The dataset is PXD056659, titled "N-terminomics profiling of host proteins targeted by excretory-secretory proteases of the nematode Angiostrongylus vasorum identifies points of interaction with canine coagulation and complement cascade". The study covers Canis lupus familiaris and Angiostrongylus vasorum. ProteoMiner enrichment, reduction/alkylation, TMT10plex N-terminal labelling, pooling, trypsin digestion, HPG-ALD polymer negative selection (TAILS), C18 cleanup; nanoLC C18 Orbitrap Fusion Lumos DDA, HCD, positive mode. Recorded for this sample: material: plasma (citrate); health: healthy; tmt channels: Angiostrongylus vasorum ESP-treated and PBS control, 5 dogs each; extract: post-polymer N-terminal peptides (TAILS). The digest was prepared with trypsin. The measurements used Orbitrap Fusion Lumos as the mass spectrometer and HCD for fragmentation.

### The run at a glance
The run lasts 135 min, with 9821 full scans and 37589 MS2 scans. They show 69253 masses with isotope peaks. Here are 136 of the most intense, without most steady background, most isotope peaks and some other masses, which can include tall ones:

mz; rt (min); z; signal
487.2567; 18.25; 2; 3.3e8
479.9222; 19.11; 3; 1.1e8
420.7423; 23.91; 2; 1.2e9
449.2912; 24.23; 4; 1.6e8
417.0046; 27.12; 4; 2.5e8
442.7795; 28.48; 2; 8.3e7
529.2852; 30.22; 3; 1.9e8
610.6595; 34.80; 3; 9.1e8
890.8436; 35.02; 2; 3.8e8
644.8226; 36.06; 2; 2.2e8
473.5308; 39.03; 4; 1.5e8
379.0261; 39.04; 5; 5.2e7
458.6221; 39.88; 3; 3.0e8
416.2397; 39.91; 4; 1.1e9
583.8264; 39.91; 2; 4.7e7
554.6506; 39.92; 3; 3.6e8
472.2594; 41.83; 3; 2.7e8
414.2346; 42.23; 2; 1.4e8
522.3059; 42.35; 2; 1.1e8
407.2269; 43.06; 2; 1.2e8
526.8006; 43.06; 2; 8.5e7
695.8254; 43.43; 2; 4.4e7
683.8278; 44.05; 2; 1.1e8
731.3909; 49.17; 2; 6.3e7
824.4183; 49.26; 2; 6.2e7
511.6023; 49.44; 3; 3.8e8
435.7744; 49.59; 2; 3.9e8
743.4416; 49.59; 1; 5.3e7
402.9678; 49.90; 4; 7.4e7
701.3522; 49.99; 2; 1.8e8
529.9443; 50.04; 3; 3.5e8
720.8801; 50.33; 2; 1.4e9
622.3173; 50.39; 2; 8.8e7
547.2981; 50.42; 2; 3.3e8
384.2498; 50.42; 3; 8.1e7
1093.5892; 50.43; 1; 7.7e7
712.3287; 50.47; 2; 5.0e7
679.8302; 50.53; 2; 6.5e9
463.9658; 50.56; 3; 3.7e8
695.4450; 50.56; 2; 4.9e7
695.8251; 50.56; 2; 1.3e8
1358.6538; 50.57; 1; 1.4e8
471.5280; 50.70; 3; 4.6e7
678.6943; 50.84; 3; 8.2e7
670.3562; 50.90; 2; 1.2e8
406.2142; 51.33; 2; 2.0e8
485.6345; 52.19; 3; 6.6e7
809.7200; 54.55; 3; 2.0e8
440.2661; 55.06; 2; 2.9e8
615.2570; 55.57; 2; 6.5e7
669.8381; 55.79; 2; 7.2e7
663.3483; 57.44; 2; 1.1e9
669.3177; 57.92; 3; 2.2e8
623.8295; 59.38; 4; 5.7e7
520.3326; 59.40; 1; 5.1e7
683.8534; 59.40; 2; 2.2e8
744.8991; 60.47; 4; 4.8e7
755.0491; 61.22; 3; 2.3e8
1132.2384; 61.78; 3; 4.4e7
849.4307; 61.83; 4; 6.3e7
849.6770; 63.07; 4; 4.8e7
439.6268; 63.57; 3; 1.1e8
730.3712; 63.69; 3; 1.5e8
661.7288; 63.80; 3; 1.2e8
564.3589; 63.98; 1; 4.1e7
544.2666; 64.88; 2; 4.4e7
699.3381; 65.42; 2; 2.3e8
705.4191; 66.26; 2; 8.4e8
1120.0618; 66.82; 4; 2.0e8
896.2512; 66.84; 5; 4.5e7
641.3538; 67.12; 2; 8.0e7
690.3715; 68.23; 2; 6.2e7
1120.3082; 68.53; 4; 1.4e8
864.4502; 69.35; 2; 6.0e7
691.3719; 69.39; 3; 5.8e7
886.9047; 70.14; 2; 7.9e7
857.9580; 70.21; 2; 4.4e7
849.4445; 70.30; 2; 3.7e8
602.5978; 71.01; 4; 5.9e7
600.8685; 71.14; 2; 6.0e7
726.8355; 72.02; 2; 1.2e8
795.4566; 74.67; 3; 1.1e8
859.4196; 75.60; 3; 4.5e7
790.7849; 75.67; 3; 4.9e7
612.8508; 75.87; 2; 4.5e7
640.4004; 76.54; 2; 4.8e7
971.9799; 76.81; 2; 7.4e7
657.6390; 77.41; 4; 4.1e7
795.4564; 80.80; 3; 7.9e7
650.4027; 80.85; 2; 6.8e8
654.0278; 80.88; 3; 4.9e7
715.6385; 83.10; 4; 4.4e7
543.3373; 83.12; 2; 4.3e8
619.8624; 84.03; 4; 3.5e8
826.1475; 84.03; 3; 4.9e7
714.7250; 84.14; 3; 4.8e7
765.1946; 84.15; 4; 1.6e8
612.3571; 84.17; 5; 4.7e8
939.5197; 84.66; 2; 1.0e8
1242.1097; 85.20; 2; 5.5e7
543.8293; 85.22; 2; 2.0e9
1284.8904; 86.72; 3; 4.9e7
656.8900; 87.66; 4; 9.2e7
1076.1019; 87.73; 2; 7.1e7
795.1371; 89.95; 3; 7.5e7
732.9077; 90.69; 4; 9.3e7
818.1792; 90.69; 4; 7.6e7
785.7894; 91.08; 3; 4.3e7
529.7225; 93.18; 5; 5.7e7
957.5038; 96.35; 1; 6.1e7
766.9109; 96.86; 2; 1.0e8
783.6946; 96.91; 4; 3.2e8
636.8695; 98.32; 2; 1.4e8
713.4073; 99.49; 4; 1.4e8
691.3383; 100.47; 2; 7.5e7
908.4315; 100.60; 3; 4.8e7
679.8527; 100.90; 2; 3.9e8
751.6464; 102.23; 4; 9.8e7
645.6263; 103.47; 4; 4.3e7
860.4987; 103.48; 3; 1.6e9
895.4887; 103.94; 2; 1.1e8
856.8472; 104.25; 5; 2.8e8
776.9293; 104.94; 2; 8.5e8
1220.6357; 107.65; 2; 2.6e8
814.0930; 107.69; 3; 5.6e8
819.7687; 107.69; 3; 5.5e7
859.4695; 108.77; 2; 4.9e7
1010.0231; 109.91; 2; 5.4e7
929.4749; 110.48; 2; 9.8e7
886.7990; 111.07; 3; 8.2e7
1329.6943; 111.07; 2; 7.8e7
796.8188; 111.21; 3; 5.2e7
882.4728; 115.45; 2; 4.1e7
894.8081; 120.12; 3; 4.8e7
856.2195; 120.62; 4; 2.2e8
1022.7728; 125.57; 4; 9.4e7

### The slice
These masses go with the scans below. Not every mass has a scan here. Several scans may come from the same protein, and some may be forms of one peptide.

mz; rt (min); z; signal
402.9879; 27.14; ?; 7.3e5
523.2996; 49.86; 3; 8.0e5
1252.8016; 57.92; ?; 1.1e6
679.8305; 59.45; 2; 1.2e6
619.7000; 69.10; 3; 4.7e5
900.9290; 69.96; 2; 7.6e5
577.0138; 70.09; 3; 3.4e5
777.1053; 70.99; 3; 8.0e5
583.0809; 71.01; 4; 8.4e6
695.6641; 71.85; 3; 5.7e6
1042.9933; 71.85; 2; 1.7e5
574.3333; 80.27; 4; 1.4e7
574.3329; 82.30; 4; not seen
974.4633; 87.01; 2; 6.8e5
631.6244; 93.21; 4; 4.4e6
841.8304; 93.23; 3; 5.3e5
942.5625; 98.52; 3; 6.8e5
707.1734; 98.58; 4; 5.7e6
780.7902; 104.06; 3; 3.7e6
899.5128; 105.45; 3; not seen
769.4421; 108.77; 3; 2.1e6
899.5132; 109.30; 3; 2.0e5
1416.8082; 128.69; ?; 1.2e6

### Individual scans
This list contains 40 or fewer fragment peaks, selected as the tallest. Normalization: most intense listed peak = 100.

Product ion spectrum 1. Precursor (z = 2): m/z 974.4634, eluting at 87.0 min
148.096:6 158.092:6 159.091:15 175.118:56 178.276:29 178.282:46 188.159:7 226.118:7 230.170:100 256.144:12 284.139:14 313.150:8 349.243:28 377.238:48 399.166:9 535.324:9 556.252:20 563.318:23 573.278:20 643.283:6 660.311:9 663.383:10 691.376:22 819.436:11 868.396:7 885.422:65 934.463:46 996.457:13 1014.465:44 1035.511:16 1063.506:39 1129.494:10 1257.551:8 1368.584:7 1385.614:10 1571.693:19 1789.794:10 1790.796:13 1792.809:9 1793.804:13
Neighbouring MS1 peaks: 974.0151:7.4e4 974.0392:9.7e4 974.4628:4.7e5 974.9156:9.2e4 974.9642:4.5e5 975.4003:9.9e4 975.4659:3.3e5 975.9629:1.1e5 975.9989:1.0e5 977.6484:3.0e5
Peptide call: [TMT6plex]-FWQQDEPQSPWDR
Confidence: 99%
What each peak is: 230.17 [whole tag], 885.42 [y7], 175.12 [y1], 377.24 [b1], 934.46 [b5], 1014.47 [y8], 1063.51 [b6], 349.24 [a1], 563.32 [b2], 691.38 [b3], 573.28 [y4], 556.25 [y4-NH3], 1571.69 [y12], 1035.51 [a6], 159.09 [imm(W)], 284.14 [internal-PW], 996.46 [y8-H2O], 256.14 [internal-PW-CO], 819.44 [b4], 1129.49 [y9], 663.38 [a3], 1385.61 [y11], 660.31 [y5], 535.32 [a2], 399.17 [internal-PWD], 1257.55 [y10], 313.15 [internal-PQS], 868.40 [y7-NH3], 226.12 [internal-PQ], 1368.58 [y11-NH3], 158.09 [y1-NH3], 643.28 [y5-NH3]

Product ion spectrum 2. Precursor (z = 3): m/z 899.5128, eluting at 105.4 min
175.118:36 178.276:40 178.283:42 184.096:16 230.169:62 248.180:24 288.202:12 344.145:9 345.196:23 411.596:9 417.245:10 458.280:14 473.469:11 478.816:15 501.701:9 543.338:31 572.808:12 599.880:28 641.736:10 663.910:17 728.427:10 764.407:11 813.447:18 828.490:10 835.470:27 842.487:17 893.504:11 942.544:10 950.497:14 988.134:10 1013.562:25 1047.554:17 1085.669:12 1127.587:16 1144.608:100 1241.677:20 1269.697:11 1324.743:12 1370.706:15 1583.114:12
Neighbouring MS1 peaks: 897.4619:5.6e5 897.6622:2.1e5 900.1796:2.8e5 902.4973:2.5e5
Peptide call: [TMT6plex]-QK[TMT6plex]LQELQEK[Succinyl]LSPLGEELR
Confidence: 90%
What each peak is: 230.17 [whole tag], 175.12 [y1], 543.34 [b5++], 599.88 [b6++], 1013.56 [y9], 1241.68 [y10], 813.45 [y7], 842.49 [b9++], 663.91 [b7++], 478.82 [b4++], 1370.71 [y11], 288.20 [y2], 1085.67 [b5], 893.50 [p-H2O+++], 942.54 [b11++], 417.25 [y3], 728.43 [b8++]

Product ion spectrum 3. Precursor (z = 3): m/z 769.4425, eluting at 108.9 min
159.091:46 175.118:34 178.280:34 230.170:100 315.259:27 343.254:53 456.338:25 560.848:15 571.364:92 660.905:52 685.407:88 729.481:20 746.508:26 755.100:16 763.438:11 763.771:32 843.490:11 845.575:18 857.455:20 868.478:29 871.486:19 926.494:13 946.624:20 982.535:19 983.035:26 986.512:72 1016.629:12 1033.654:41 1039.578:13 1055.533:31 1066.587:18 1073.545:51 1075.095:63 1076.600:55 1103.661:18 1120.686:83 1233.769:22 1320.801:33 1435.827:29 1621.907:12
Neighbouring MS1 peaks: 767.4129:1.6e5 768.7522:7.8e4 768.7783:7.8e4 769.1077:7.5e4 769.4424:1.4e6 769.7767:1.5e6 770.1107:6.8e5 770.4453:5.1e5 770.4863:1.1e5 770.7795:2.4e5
Peptide call: [TMT6plex]-LLDNWDSLSSTVTK[TMT6plex]LR
Confidence: 99%
What each peak is: 230.17 [whole tag], 571.36 [b3], 685.41 [b4], 1120.69 [y8], 986.51 [b6], 343.25 [b1], 660.91 [y10++], 1073.55 [b7], 159.09 [imm(W)], 1033.65 [y7], 175.12 [y1], 1320.80 [y10], 763.77 [p-NH3+++], 1055.53 [b7-H2O], 868.48 [y13++], 1435.83 [y11], 315.26 [a1], 983.04 [y15++ iso1], 746.51 [y4], 456.34 [b2], 1233.77 [y9], 946.62 [y6], 729.48 [y4-NH3], 871.49 [b5], 982.54 [y15++], 845.58 [y5], 1103.66 [y8-NH3], 560.85 [y8++], 1016.63 [y7-NH3], 1621.91 [y12], 843.49 [a5], 763.44 [p-H2O+++]

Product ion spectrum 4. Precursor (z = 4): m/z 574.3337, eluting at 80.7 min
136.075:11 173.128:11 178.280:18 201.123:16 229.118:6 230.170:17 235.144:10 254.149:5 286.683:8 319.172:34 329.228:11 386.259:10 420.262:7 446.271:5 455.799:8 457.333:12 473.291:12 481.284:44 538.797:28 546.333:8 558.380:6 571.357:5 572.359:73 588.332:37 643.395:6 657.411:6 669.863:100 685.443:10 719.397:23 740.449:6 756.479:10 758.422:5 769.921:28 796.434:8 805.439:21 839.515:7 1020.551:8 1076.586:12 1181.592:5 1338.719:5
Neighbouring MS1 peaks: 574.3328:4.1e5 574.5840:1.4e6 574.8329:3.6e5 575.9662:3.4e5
Peptide call: VK[TMT6plex]DLATVYVDAVK[TMT6plex]DSGR
Confidence: 99%
What each peak is: 669.86 [y10++], 572.36 [b3], 481.28 [y7++], 588.33 [y9++], 319.17 [y3], 769.92 [y12++], 538.80 [y8++], 719.40 [y11++], 805.44 [y13++], 230.17 [whole tag], 201.12 [internal-TV], 473.29 [internal-K[TMT6plex]D], 457.33 [b2], 1076.59 [y8], 173.13 [internal-TV-CO], 136.08 [imm(Y)], 685.44 [b4], 756.48 [b5], 796.43 [y13-H2O++], 286.68 [b3++], 839.52 [b6-H2O], 420.26 [b6-H2O++], 643.40 [internal-DAVK[TMT6plex]], 229.12 [internal-DL], 657.41 [internal-K[TMT6plex]DLA], 1338.72 [y10]

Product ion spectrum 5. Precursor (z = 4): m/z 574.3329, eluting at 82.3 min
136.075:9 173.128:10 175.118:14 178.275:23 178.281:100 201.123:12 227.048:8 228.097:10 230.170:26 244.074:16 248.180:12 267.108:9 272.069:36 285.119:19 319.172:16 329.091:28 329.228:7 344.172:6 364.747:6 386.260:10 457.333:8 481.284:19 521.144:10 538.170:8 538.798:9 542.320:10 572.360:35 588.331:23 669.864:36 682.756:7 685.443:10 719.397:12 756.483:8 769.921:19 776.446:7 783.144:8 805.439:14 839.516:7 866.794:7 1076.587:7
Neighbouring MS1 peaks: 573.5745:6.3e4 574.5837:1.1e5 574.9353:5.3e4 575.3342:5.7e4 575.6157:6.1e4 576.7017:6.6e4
Same precursor as scan 4, but 2 min later. The peaks in common include that scan's y7++, y8, y8++, y9++, y10++, y11++, y12++ and y13++.
Peptide call: VK[TMT6plex]DLATVYVDAVK[TMT6plex]DSGR
Confidence: 99%
What each peak is: 669.86 [y10++], 572.36 [b3], 230.17 [whole tag], 588.33 [y9++], 481.28 [y7++], 769.92 [y12++], 319.17 [y3], 805.44 [y13++], 175.12 [y1], 719.40 [y11++], 685.44 [b4], 538.80 [y8++], 136.08 [imm(Y)], 756.48 [b5], 457.33 [b2], 1076.59 [y8], 839.52 [b6-H2O]

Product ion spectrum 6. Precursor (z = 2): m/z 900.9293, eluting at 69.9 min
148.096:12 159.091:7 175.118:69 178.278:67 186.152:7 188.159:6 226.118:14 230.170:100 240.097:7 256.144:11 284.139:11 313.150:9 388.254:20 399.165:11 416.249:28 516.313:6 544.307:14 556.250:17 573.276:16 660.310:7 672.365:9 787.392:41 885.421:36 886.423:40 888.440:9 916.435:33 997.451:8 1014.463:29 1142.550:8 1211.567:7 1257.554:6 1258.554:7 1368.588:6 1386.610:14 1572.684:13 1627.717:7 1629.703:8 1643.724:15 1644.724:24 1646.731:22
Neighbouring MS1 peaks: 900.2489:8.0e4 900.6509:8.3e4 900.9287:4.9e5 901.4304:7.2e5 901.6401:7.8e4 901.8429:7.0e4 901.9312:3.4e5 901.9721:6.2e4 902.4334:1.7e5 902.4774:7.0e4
Relative to scan 1, this peptide measures about 147.07 Da lighter. Shared peaks include that scan's y1, y4, y5, y7, y8 and y10. Shifted by that mass: scan 1's b2 to 416.25 (b1 here), b3 to 544.31 (b2 here), b4 to 672.37 (b3 here), b5 to 787.39 (b4 here), b6 to 916.44 (b5 here).
Peptide call: [TMT6plex]-WQQDEPQSPWDR
Confidence: 99%
What each peak is: 230.17 [whole tag], 175.12 [y1], 787.39 [b4], 886.42 [y7 iso1], 885.42 [y7], 916.44 [b5], 1014.46 [y8], 416.25 [b1], 388.25 [a1], 556.25 [y4-NH3], 573.28 [y4], 226.12 [internal-PQ], 544.31 [b2], 284.14 [internal-PW], 399.17 [internal-PWD], 256.14 [internal-PW-CO], 888.44 [a5], 313.15 [internal-PQS], 672.37 [b3], 1258.55 [y10 iso1], 159.09 [imm(W)], 660.31 [y5], 1368.59 [y11-NH3], 1257.55 [y10], 516.31 [a2]

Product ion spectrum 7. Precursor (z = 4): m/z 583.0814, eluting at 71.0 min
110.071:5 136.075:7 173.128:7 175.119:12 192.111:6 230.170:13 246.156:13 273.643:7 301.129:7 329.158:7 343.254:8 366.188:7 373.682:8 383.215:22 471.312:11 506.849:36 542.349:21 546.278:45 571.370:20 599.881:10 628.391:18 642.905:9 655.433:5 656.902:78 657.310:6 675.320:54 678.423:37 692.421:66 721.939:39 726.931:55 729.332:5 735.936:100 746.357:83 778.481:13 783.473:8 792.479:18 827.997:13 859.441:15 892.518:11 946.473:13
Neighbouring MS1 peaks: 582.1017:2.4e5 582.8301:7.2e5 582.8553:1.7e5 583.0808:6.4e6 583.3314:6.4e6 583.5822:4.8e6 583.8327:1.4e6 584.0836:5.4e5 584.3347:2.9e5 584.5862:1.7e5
Peptide call: [TMT6plex]-LQALK[TMT6plex]EGGGASLAEYHAR
Confidence: 99%
What each peak is: 735.94 [b11++], 746.36 [y6], 656.90 [b9++], 692.42 [b10++], 726.93 [b11-H2O++], 675.32 [y5], 546.28 [y4], 506.85 [b5++], 383.22 [y3], 542.35 [b3], 571.37 [b6++], 628.39 [b8++], 792.48 [b12++], 859.44 [y7], 246.16 [y2], 828.00 [b13++], 230.17 [whole tag], 946.47 [y8], 175.12 [y1], 892.52 [b14++], 471.31 [b2], 599.88 [b7++], 343.25 [b1], 373.68 [y6++], 783.47 [b12-H2O++], 136.08 [imm(Y)], 329.16 [y5-H2O++], 366.19 [y3-NH3], 273.64 [y4++], 301.13 [internal-YH], 657.31 [y5-H2O], 192.11 [y3++], 729.33 [y6-NH3], 655.43 [b4], 110.07 [imm(H)]

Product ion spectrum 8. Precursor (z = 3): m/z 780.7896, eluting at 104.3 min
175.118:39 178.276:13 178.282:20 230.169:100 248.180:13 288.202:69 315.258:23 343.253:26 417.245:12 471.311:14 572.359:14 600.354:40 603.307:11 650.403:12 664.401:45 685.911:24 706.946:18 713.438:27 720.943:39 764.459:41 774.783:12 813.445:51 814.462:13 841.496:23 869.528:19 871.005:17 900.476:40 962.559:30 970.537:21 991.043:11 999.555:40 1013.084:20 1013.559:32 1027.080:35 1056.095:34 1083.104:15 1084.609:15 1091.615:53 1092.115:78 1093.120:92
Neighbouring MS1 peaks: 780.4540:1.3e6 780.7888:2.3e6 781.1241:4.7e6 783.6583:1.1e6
Against scan 2, the neutral mass is about 356.17 Da lighter. Recurring here: scan 2's y1, y2, y3, y7 and y9. Shifted by that mass, divided by the ion's charge: that scan's b9++ to 664.40 (b7++ here), b11++ to 764.46 (b9++ here).
Peptide call: [TMT6plex]-LQELQEK[TMT6plex]LSPLGEELR
Confidence: 99%
What each peak is: 230.17 [whole tag], 288.20 [y2], 813.45 [y7], 664.40 [b7++], 764.46 [b9++], 999.56 [y15++], 900.48 [y8], 600.35 [b3], 175.12 [y1], 720.94 [b8++], 1027.08 [b14++], 1013.56 [y9], 962.56 [b13++], 713.44 [b4], 343.25 [b1], 685.91 [y10++], 841.50 [b5], 315.26 [a1], 970.54 [b6], 869.53 [b11++], 871.01 [y13++], 471.31 [b2], 572.36 [a3], 814.46 [y12++], 417.25 [y3], 774.78 [p-H2O+++], 603.31 [y5], 991.04 [y15-NH3++]

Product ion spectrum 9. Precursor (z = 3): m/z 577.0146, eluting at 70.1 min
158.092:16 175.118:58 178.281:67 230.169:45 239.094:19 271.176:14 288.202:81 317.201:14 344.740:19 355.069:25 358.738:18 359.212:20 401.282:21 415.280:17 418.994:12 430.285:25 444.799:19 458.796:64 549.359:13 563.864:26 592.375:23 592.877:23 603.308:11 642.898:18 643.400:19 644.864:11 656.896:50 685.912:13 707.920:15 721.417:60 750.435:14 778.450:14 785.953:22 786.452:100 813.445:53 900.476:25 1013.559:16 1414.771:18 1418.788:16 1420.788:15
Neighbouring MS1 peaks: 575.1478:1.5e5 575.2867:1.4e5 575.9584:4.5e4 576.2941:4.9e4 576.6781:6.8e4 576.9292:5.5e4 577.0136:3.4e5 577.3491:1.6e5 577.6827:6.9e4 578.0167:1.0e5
Against scan 8, this peptide measures about 611.33 Da lighter. Recurring here: scan 8's y1, y2, y5, y7, y8, y9 and y10++. Shifted by that mass, divided by the ion's charge: that scan's b6 to 359.21 (b1 here), b7++ to 358.74 (b2++ here), b8++ to 415.28 (b3++ here), b9++ to 458.80 (b4++ here), b11++ to 563.86 (b6++ here).
Peptide call: [TMT6plex]-EK[TMT6plex]LSPLGEELR
Confidence: 99%
What each peak is: 288.20 [y2], 458.80 [b4++], 721.42 [b9++], 175.12 [y1], 813.45 [y7], 656.90 [b8++], 230.17 [whole tag], 563.86 [b6++], 900.48 [y8], 592.88 [b7++ iso1], 592.38 [b7++], 359.21 [b1], 358.74 [b2++], 415.28 [b3++], 1013.56 [y9], 158.09 [y1-NH3], 271.18 [y2-NH3], 685.91 [y10++], 603.31 [y5]

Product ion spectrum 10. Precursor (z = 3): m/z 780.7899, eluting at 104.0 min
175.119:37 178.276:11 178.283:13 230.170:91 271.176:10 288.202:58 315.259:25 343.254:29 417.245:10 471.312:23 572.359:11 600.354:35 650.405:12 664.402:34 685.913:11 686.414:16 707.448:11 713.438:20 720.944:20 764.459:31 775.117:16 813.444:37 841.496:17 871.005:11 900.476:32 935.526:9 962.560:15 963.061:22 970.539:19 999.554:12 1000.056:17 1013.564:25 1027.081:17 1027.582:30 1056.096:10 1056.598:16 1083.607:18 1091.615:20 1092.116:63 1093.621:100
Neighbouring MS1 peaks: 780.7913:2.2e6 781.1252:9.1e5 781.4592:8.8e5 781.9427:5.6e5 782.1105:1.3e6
The same precursor as scan 8 and at about the same time. Shared peaks include scan 8's y2, y3, y7, y8, y9, y10++, y13++ and y15++.
Peptide call: [TMT6plex]-LQELQEK[TMT6plex]LSPLGEELR
Confidence: 99%
What each peak is: 230.17 [whole tag], 288.20 [y2], 175.12 [y1], 813.44 [y7], 600.35 [b3], 664.40 [b7++], 900.48 [y8], 764.46 [b9++], 1027.58 [b14++ iso1], 343.25 [b1], 315.26 [a1], 1013.56 [y9], 471.31 [b2], 963.06 [b13++ iso1], 713.44 [b4], 720.94 [b8++], 970.54 [b6], 1027.08 [b14++], 1000.06 [y15++ iso1], 841.50 [b5], 775.12 [p-NH3+++], 686.41 [y10++ iso1], 962.56 [b13++], 999.55 [y15++], 871.01 [y13++], 572.36 [a3], 685.91 [y10++], 271.18 [y2-NH3], 417.25 [y3], 935.53 [y14++]

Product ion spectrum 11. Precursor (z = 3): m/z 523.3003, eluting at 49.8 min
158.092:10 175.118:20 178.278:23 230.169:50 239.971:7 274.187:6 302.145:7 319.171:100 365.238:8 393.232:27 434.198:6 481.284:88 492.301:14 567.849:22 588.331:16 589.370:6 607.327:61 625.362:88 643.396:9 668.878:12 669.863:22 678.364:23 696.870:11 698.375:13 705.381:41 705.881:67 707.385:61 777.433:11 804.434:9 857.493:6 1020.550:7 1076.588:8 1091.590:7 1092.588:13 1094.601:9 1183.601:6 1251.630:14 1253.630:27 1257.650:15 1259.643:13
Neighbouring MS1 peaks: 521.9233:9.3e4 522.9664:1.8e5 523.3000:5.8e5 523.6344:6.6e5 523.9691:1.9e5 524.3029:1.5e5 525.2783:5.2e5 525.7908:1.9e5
Against scan 5, this peptide measures about 726.42 Da lighter. Recurring here: that scan's y1, y3, y7++, y8 and y9++.
Peptide call: [TMT6plex]-YVDAVK[TMT6plex]DSGR
Confidence: 99%
What each peak is: 319.17 [y3], 481.28 [y7++], 625.36 [b7++], 607.33 [b3], 230.17 [whole tag], 393.23 [b1], 678.36 [b4], 567.85 [b6++], 175.12 [y1], 588.33 [y9++], 492.30 [b2], 668.88 [b8++], 777.43 [b5], 158.09 [y1-NH3], 643.40 [internal-DAVK[TMT6plex]], 365.24 [a1], 1076.59 [y8], 302.15 [y3-NH3], 434.20 [y4]

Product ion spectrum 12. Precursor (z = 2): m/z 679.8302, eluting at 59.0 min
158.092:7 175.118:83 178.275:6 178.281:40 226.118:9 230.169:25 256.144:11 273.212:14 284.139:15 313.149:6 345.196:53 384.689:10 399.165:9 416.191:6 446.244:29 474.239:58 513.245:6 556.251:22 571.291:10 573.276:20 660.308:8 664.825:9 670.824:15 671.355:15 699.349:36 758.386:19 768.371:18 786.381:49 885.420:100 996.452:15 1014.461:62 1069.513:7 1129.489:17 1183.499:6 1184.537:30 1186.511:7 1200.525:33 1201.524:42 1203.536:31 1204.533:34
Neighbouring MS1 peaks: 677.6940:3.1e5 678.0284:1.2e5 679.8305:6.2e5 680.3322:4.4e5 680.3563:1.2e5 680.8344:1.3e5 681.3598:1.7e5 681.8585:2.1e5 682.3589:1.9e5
Relative to scan 6, the neutral mass is about 442.20 Da lighter. The peaks in common include that scan's y1, y4, y5, y7 and y8. Shifted by that mass: scan 6's b4 to 345.20 (b1 here), b5 to 474.24 (b2 here).
Peptide call: [TMT6plex]-DEPQSPWDR
Confidence: 99%
What each peak is: 885.42 [y7], 175.12 [y1], 1014.46 [y8], 474.24 [b2], 345.20 [b1], 786.38 [b5], 699.35 [b4], 1184.54 [b8], 446.24 [a2], 230.17 [whole tag], 556.25 [y4-NH3], 573.28 [y4], 758.39 [a5], 768.37 [b5-H2O], 284.14 [internal-PW], 671.36 [a4], 670.82 [p-H2O++], 996.45 [y8-H2O], 256.14 [internal-PW-CO], 571.29 [b3], 399.17 [internal-PWD], 226.12 [internal-PQ], 660.31 [y5], 1069.51 [b7], 158.09 [y1-NH3], 313.15 [internal-PQS]

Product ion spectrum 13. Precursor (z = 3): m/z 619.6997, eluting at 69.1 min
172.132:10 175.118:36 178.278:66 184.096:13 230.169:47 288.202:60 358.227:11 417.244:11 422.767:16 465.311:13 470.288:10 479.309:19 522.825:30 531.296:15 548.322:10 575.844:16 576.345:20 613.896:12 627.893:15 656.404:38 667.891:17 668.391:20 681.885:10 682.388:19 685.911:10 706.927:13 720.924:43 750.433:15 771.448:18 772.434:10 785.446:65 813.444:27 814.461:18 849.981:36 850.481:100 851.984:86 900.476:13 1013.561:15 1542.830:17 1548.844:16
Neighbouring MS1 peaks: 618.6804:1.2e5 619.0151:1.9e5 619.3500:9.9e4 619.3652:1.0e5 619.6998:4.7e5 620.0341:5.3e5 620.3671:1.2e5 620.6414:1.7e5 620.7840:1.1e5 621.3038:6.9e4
Against scan 9, this peptide measures about 128.06 Da heavier. Recurring here: that scan's y1, y2, y7, y8, y9 and y10++. Moved by the same mass, divided by the ion's charge: that scan's b2++ to 422.77 (b3++ here), b3++ to 479.31 (b4++ here), b4++ to 522.83 (b5++ here), b6++ to 627.89 (b7++ here), b7++ to 656.40 (b8++ here).
Peptide call: [TMT6plex]-QEK[TMT6plex]LSPLGEELR
Confidence: 99%
What each peak is: 785.45 [b10++], 288.20 [y2], 230.17 [whole tag], 720.92 [b9++], 656.40 [b8++], 175.12 [y1], 522.83 [b5++], 813.44 [y7], 479.31 [b4++], 422.77 [b3++], 750.43 [y11++], 627.89 [b7++], 1013.56 [y9], 900.48 [y8], 417.24 [y3], 358.23 [b1], 685.91 [y10++]

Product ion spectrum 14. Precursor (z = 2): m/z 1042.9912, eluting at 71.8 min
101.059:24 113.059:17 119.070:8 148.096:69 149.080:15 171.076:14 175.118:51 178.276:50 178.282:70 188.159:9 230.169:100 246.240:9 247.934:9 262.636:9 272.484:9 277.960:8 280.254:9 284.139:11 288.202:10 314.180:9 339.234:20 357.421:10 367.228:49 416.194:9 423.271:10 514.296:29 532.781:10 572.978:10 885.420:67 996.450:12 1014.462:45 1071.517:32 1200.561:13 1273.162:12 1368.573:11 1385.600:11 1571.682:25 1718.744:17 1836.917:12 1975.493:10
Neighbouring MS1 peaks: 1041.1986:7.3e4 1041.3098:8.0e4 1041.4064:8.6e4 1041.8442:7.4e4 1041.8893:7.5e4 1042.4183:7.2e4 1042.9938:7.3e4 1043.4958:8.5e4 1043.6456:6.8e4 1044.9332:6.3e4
Relative to scan 1, this peptide measures about 137.06 Da heavier. Shared peaks include that scan's y1, y7, y8, y11 and y12. Shifted by that mass: scan 1's b1 to 514.30 (b2 here), b5 to 1071.52 (b6 here), b6 to 1200.56 (b7 here).
Peptide call: [TMT6plex]-HFWQQDEPQSPWDR
Confidence: 90%
What each peak is: 230.17 [whole tag], 885.42 [y7], 175.12 [y1], 367.23 [b1], 1014.46 [y8], 1071.52 [b6], 514.30 [b2], 1571.68 [y12], 339.23 [a1], 1718.74 [y13], 1200.56 [b7], 996.45 [y8-H2O], 1368.57 [y11-NH3], 284.14 [internal-PW], 1385.60 [y11]

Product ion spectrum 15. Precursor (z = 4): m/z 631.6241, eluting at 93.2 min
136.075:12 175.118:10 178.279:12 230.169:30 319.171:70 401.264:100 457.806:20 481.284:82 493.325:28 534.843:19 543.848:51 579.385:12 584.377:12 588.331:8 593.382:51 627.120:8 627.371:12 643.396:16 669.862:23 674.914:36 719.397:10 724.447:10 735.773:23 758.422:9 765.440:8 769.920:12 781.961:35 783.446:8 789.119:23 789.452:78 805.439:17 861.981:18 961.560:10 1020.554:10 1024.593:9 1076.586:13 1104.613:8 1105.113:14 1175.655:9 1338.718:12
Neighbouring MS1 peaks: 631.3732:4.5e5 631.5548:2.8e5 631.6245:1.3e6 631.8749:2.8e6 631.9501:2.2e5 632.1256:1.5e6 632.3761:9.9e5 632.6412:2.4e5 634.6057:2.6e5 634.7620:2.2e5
Compared with scan 4, this peptide measures about 229.16 Da heavier. Recurring here: that scan's y7++, y8, y9++, y10, y10++, y11++, y12++ and y13++. Shifted by that mass, divided by the ion's charge: that scan's b3++ to 401.26.
Peptide call: [TMT6plex]-VK[TMT6plex]DLATVYVDAVK[TMT6plex]DSGR
Confidence: 99%
What each peak is: 401.26 [b3++], 481.28 [y7++], 319.17 [y3], 593.38 [b7++], 543.85 [b6++], 674.91 [b8++], 781.96 [b10++], 230.17 [whole tag], 493.33 [b5++], 669.86 [y10++], 735.77 [b14+++], 457.81 [b4++], 534.84 [b6-H2O++], 861.98 [y14++], 805.44 [y13++], 643.40 [internal-DAVK[TMT6plex]], 1076.59 [y8], 769.92 [y12++], 1338.72 [y10], 627.37 [p-NH3++++], 136.08 [imm(Y)], 584.38 [b7-H2O++], 175.12 [y1], 719.40 [y11++], 961.56 [y7], 724.45 [b9++], 1175.66 [y9], 588.33 [y9++], 627.12 [p-H2O++++]

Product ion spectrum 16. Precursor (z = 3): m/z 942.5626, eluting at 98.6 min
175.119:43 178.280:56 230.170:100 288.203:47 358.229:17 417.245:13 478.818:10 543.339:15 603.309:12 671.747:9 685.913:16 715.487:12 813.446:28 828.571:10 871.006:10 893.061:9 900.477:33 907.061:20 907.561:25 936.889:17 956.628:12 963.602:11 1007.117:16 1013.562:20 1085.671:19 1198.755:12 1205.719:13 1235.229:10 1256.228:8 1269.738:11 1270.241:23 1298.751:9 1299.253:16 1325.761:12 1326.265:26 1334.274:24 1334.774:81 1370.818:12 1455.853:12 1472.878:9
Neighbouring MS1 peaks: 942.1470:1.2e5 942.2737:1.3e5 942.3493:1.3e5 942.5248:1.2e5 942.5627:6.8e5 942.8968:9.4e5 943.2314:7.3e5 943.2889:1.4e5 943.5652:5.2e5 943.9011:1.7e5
Against scan 2, this peptide measures about 129.15 Da heavier. Shared peaks include that scan's b4++, b5, b5++, y1, y2, y3, y7 and y9. Shifted by that mass, divided by the ion's charge: that scan's b9++ to 907.06, b11++ to 1007.12, y10 to 1370.82.
Peptide call: [TMT6plex]-QK[TMT6plex]LQELQEK[TMT6plex]LSPLGEELR
Confidence: 99%
What each peak is: 230.17 [whole tag], 288.20 [y2], 175.12 [y1], 900.48 [y8], 813.45 [y7], 907.56 [b9++ iso1], 1270.24 [b16++ iso1], 1013.56 [y9], 907.06 [b9++], 1085.67 [b5], 936.89 [p-NH3+++], 358.23 [b1], 1007.12 [b11++], 685.91 [y10++], 543.34 [b5++], 417.25 [y3], 1455.85 [b8], 715.49 [b2], 956.63 [b4], 1198.76 [b6], 1370.82 [y10], 603.31 [y5], 1269.74 [b16++], 963.60 [b10++], 871.01 [y13++], 478.82 [b4++], 828.57 [b3]

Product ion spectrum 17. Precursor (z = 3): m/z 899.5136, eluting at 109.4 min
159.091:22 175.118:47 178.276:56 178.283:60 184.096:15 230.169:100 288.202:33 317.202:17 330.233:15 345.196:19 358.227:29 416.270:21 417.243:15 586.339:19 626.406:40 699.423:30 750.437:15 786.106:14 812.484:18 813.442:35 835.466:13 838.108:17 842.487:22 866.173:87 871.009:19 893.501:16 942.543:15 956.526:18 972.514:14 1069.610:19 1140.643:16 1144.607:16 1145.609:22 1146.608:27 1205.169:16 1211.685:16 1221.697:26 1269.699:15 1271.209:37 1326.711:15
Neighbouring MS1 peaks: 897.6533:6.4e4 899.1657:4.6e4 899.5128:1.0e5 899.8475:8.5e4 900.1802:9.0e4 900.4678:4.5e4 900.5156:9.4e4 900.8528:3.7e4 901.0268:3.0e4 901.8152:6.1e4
Same precursor as scan 2, but 4 min later. A modification may sit on another residue here, which would move the fragments between the two sites. Shared peaks include scan 2's b9++, b11++, y1, y2, y3 and y7.
Peptide call: [TMT6plex]-QK[Succinyl]LQELQEK[TMT6plex]LSPLGEELR
Confidence: 90%
What each peak is: 230.17 [whole tag], 175.12 [y1], 813.44 [y7], 288.20 [y2], 699.42 [b3], 358.23 [b1], 842.49 [b9++], 1069.61 [b6], 871.01 [y13++], 586.34 [b2], 956.53 [b5], 893.50 [p-H2O+++], 1205.17 [b16++], 1140.64 [b15++], 750.44 [y11++], 417.24 [y3], 942.54 [b11++], 1326.71 [b8], 330.23 [a1]

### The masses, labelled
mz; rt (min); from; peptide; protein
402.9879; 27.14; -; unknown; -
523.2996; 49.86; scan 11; [TMT6plex]-YVDAVK[TMT6plex]DSGR; APOA1
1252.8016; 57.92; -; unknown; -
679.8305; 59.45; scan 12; [TMT6plex]-DEPQSPWDR; APOA1
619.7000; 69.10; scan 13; [TMT6plex]-QEK[TMT6plex]LSPLGEELR; a variant or close relative of APOA1
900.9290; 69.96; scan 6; [TMT6plex]-WQQDEPQSPWDR; APOA1
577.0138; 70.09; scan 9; [TMT6plex]-EK[TMT6plex]LSPLGEELR; a variant or close relative of APOA1
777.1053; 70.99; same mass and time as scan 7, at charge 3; [TMT6plex]-LQALK[TMT6plex]EGGGASLAEYHAR; a variant or close relative of APOA1
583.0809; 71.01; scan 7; [TMT6plex]-LQALK[TMT6plex]EGGGASLAEYHAR; a variant or close relative of APOA1
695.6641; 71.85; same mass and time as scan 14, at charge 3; [TMT6plex]-HFWQQDEPQSPWDR; APOA1
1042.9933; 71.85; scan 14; [TMT6plex]-HFWQQDEPQSPWDR; APOA1
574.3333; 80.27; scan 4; VK[TMT6plex]DLATVYVDAVK[TMT6plex]DSGR; APOA1
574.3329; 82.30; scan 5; VK[TMT6plex]DLATVYVDAVK[TMT6plex]DSGR; APOA1
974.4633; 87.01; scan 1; [TMT6plex]-FWQQDEPQSPWDR; APOA1
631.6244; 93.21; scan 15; [TMT6plex]-VK[TMT6plex]DLATVYVDAVK[TMT6plex]DSGR; APOA1
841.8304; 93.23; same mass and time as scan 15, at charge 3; [TMT6plex]-VK[TMT6plex]DLATVYVDAVK[TMT6plex]DSGR; APOA1
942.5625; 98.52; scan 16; [TMT6plex]-QK[TMT6plex]LQELQEK[TMT6plex]LSPLGEELR; a variant or close relative of APOA1
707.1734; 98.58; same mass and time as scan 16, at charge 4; [TMT6plex]-QK[TMT6plex]LQELQEK[TMT6plex]LSPLGEELR; a variant or close relative of APOA1
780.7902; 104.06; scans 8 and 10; [TMT6plex]-LQELQEK[TMT6plex]LSPLGEELR; a variant or close relative of APOA1
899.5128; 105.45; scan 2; [TMT6plex]-QK[TMT6plex]LQELQEK[Succinyl]LSPLGEELR; a variant or close relative of APOA1
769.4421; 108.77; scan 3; [TMT6plex]-LLDNWDSLSSTVTK[TMT6plex]LR; APOA1
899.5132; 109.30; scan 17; [TMT6plex]-QK[Succinyl]LQELQEK[TMT6plex]LSPLGEELR; a variant or close relative of APOA1
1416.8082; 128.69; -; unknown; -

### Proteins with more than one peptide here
- Scans 1, 2, 3, 4, 5, 6, 7, 8, 9, 10, 11, 12, 13, 14, 15, 16 and 17: 12 peptides of Apolipoprotein A-I (APOA1, P02648, Canis lupus) or of its close relatives.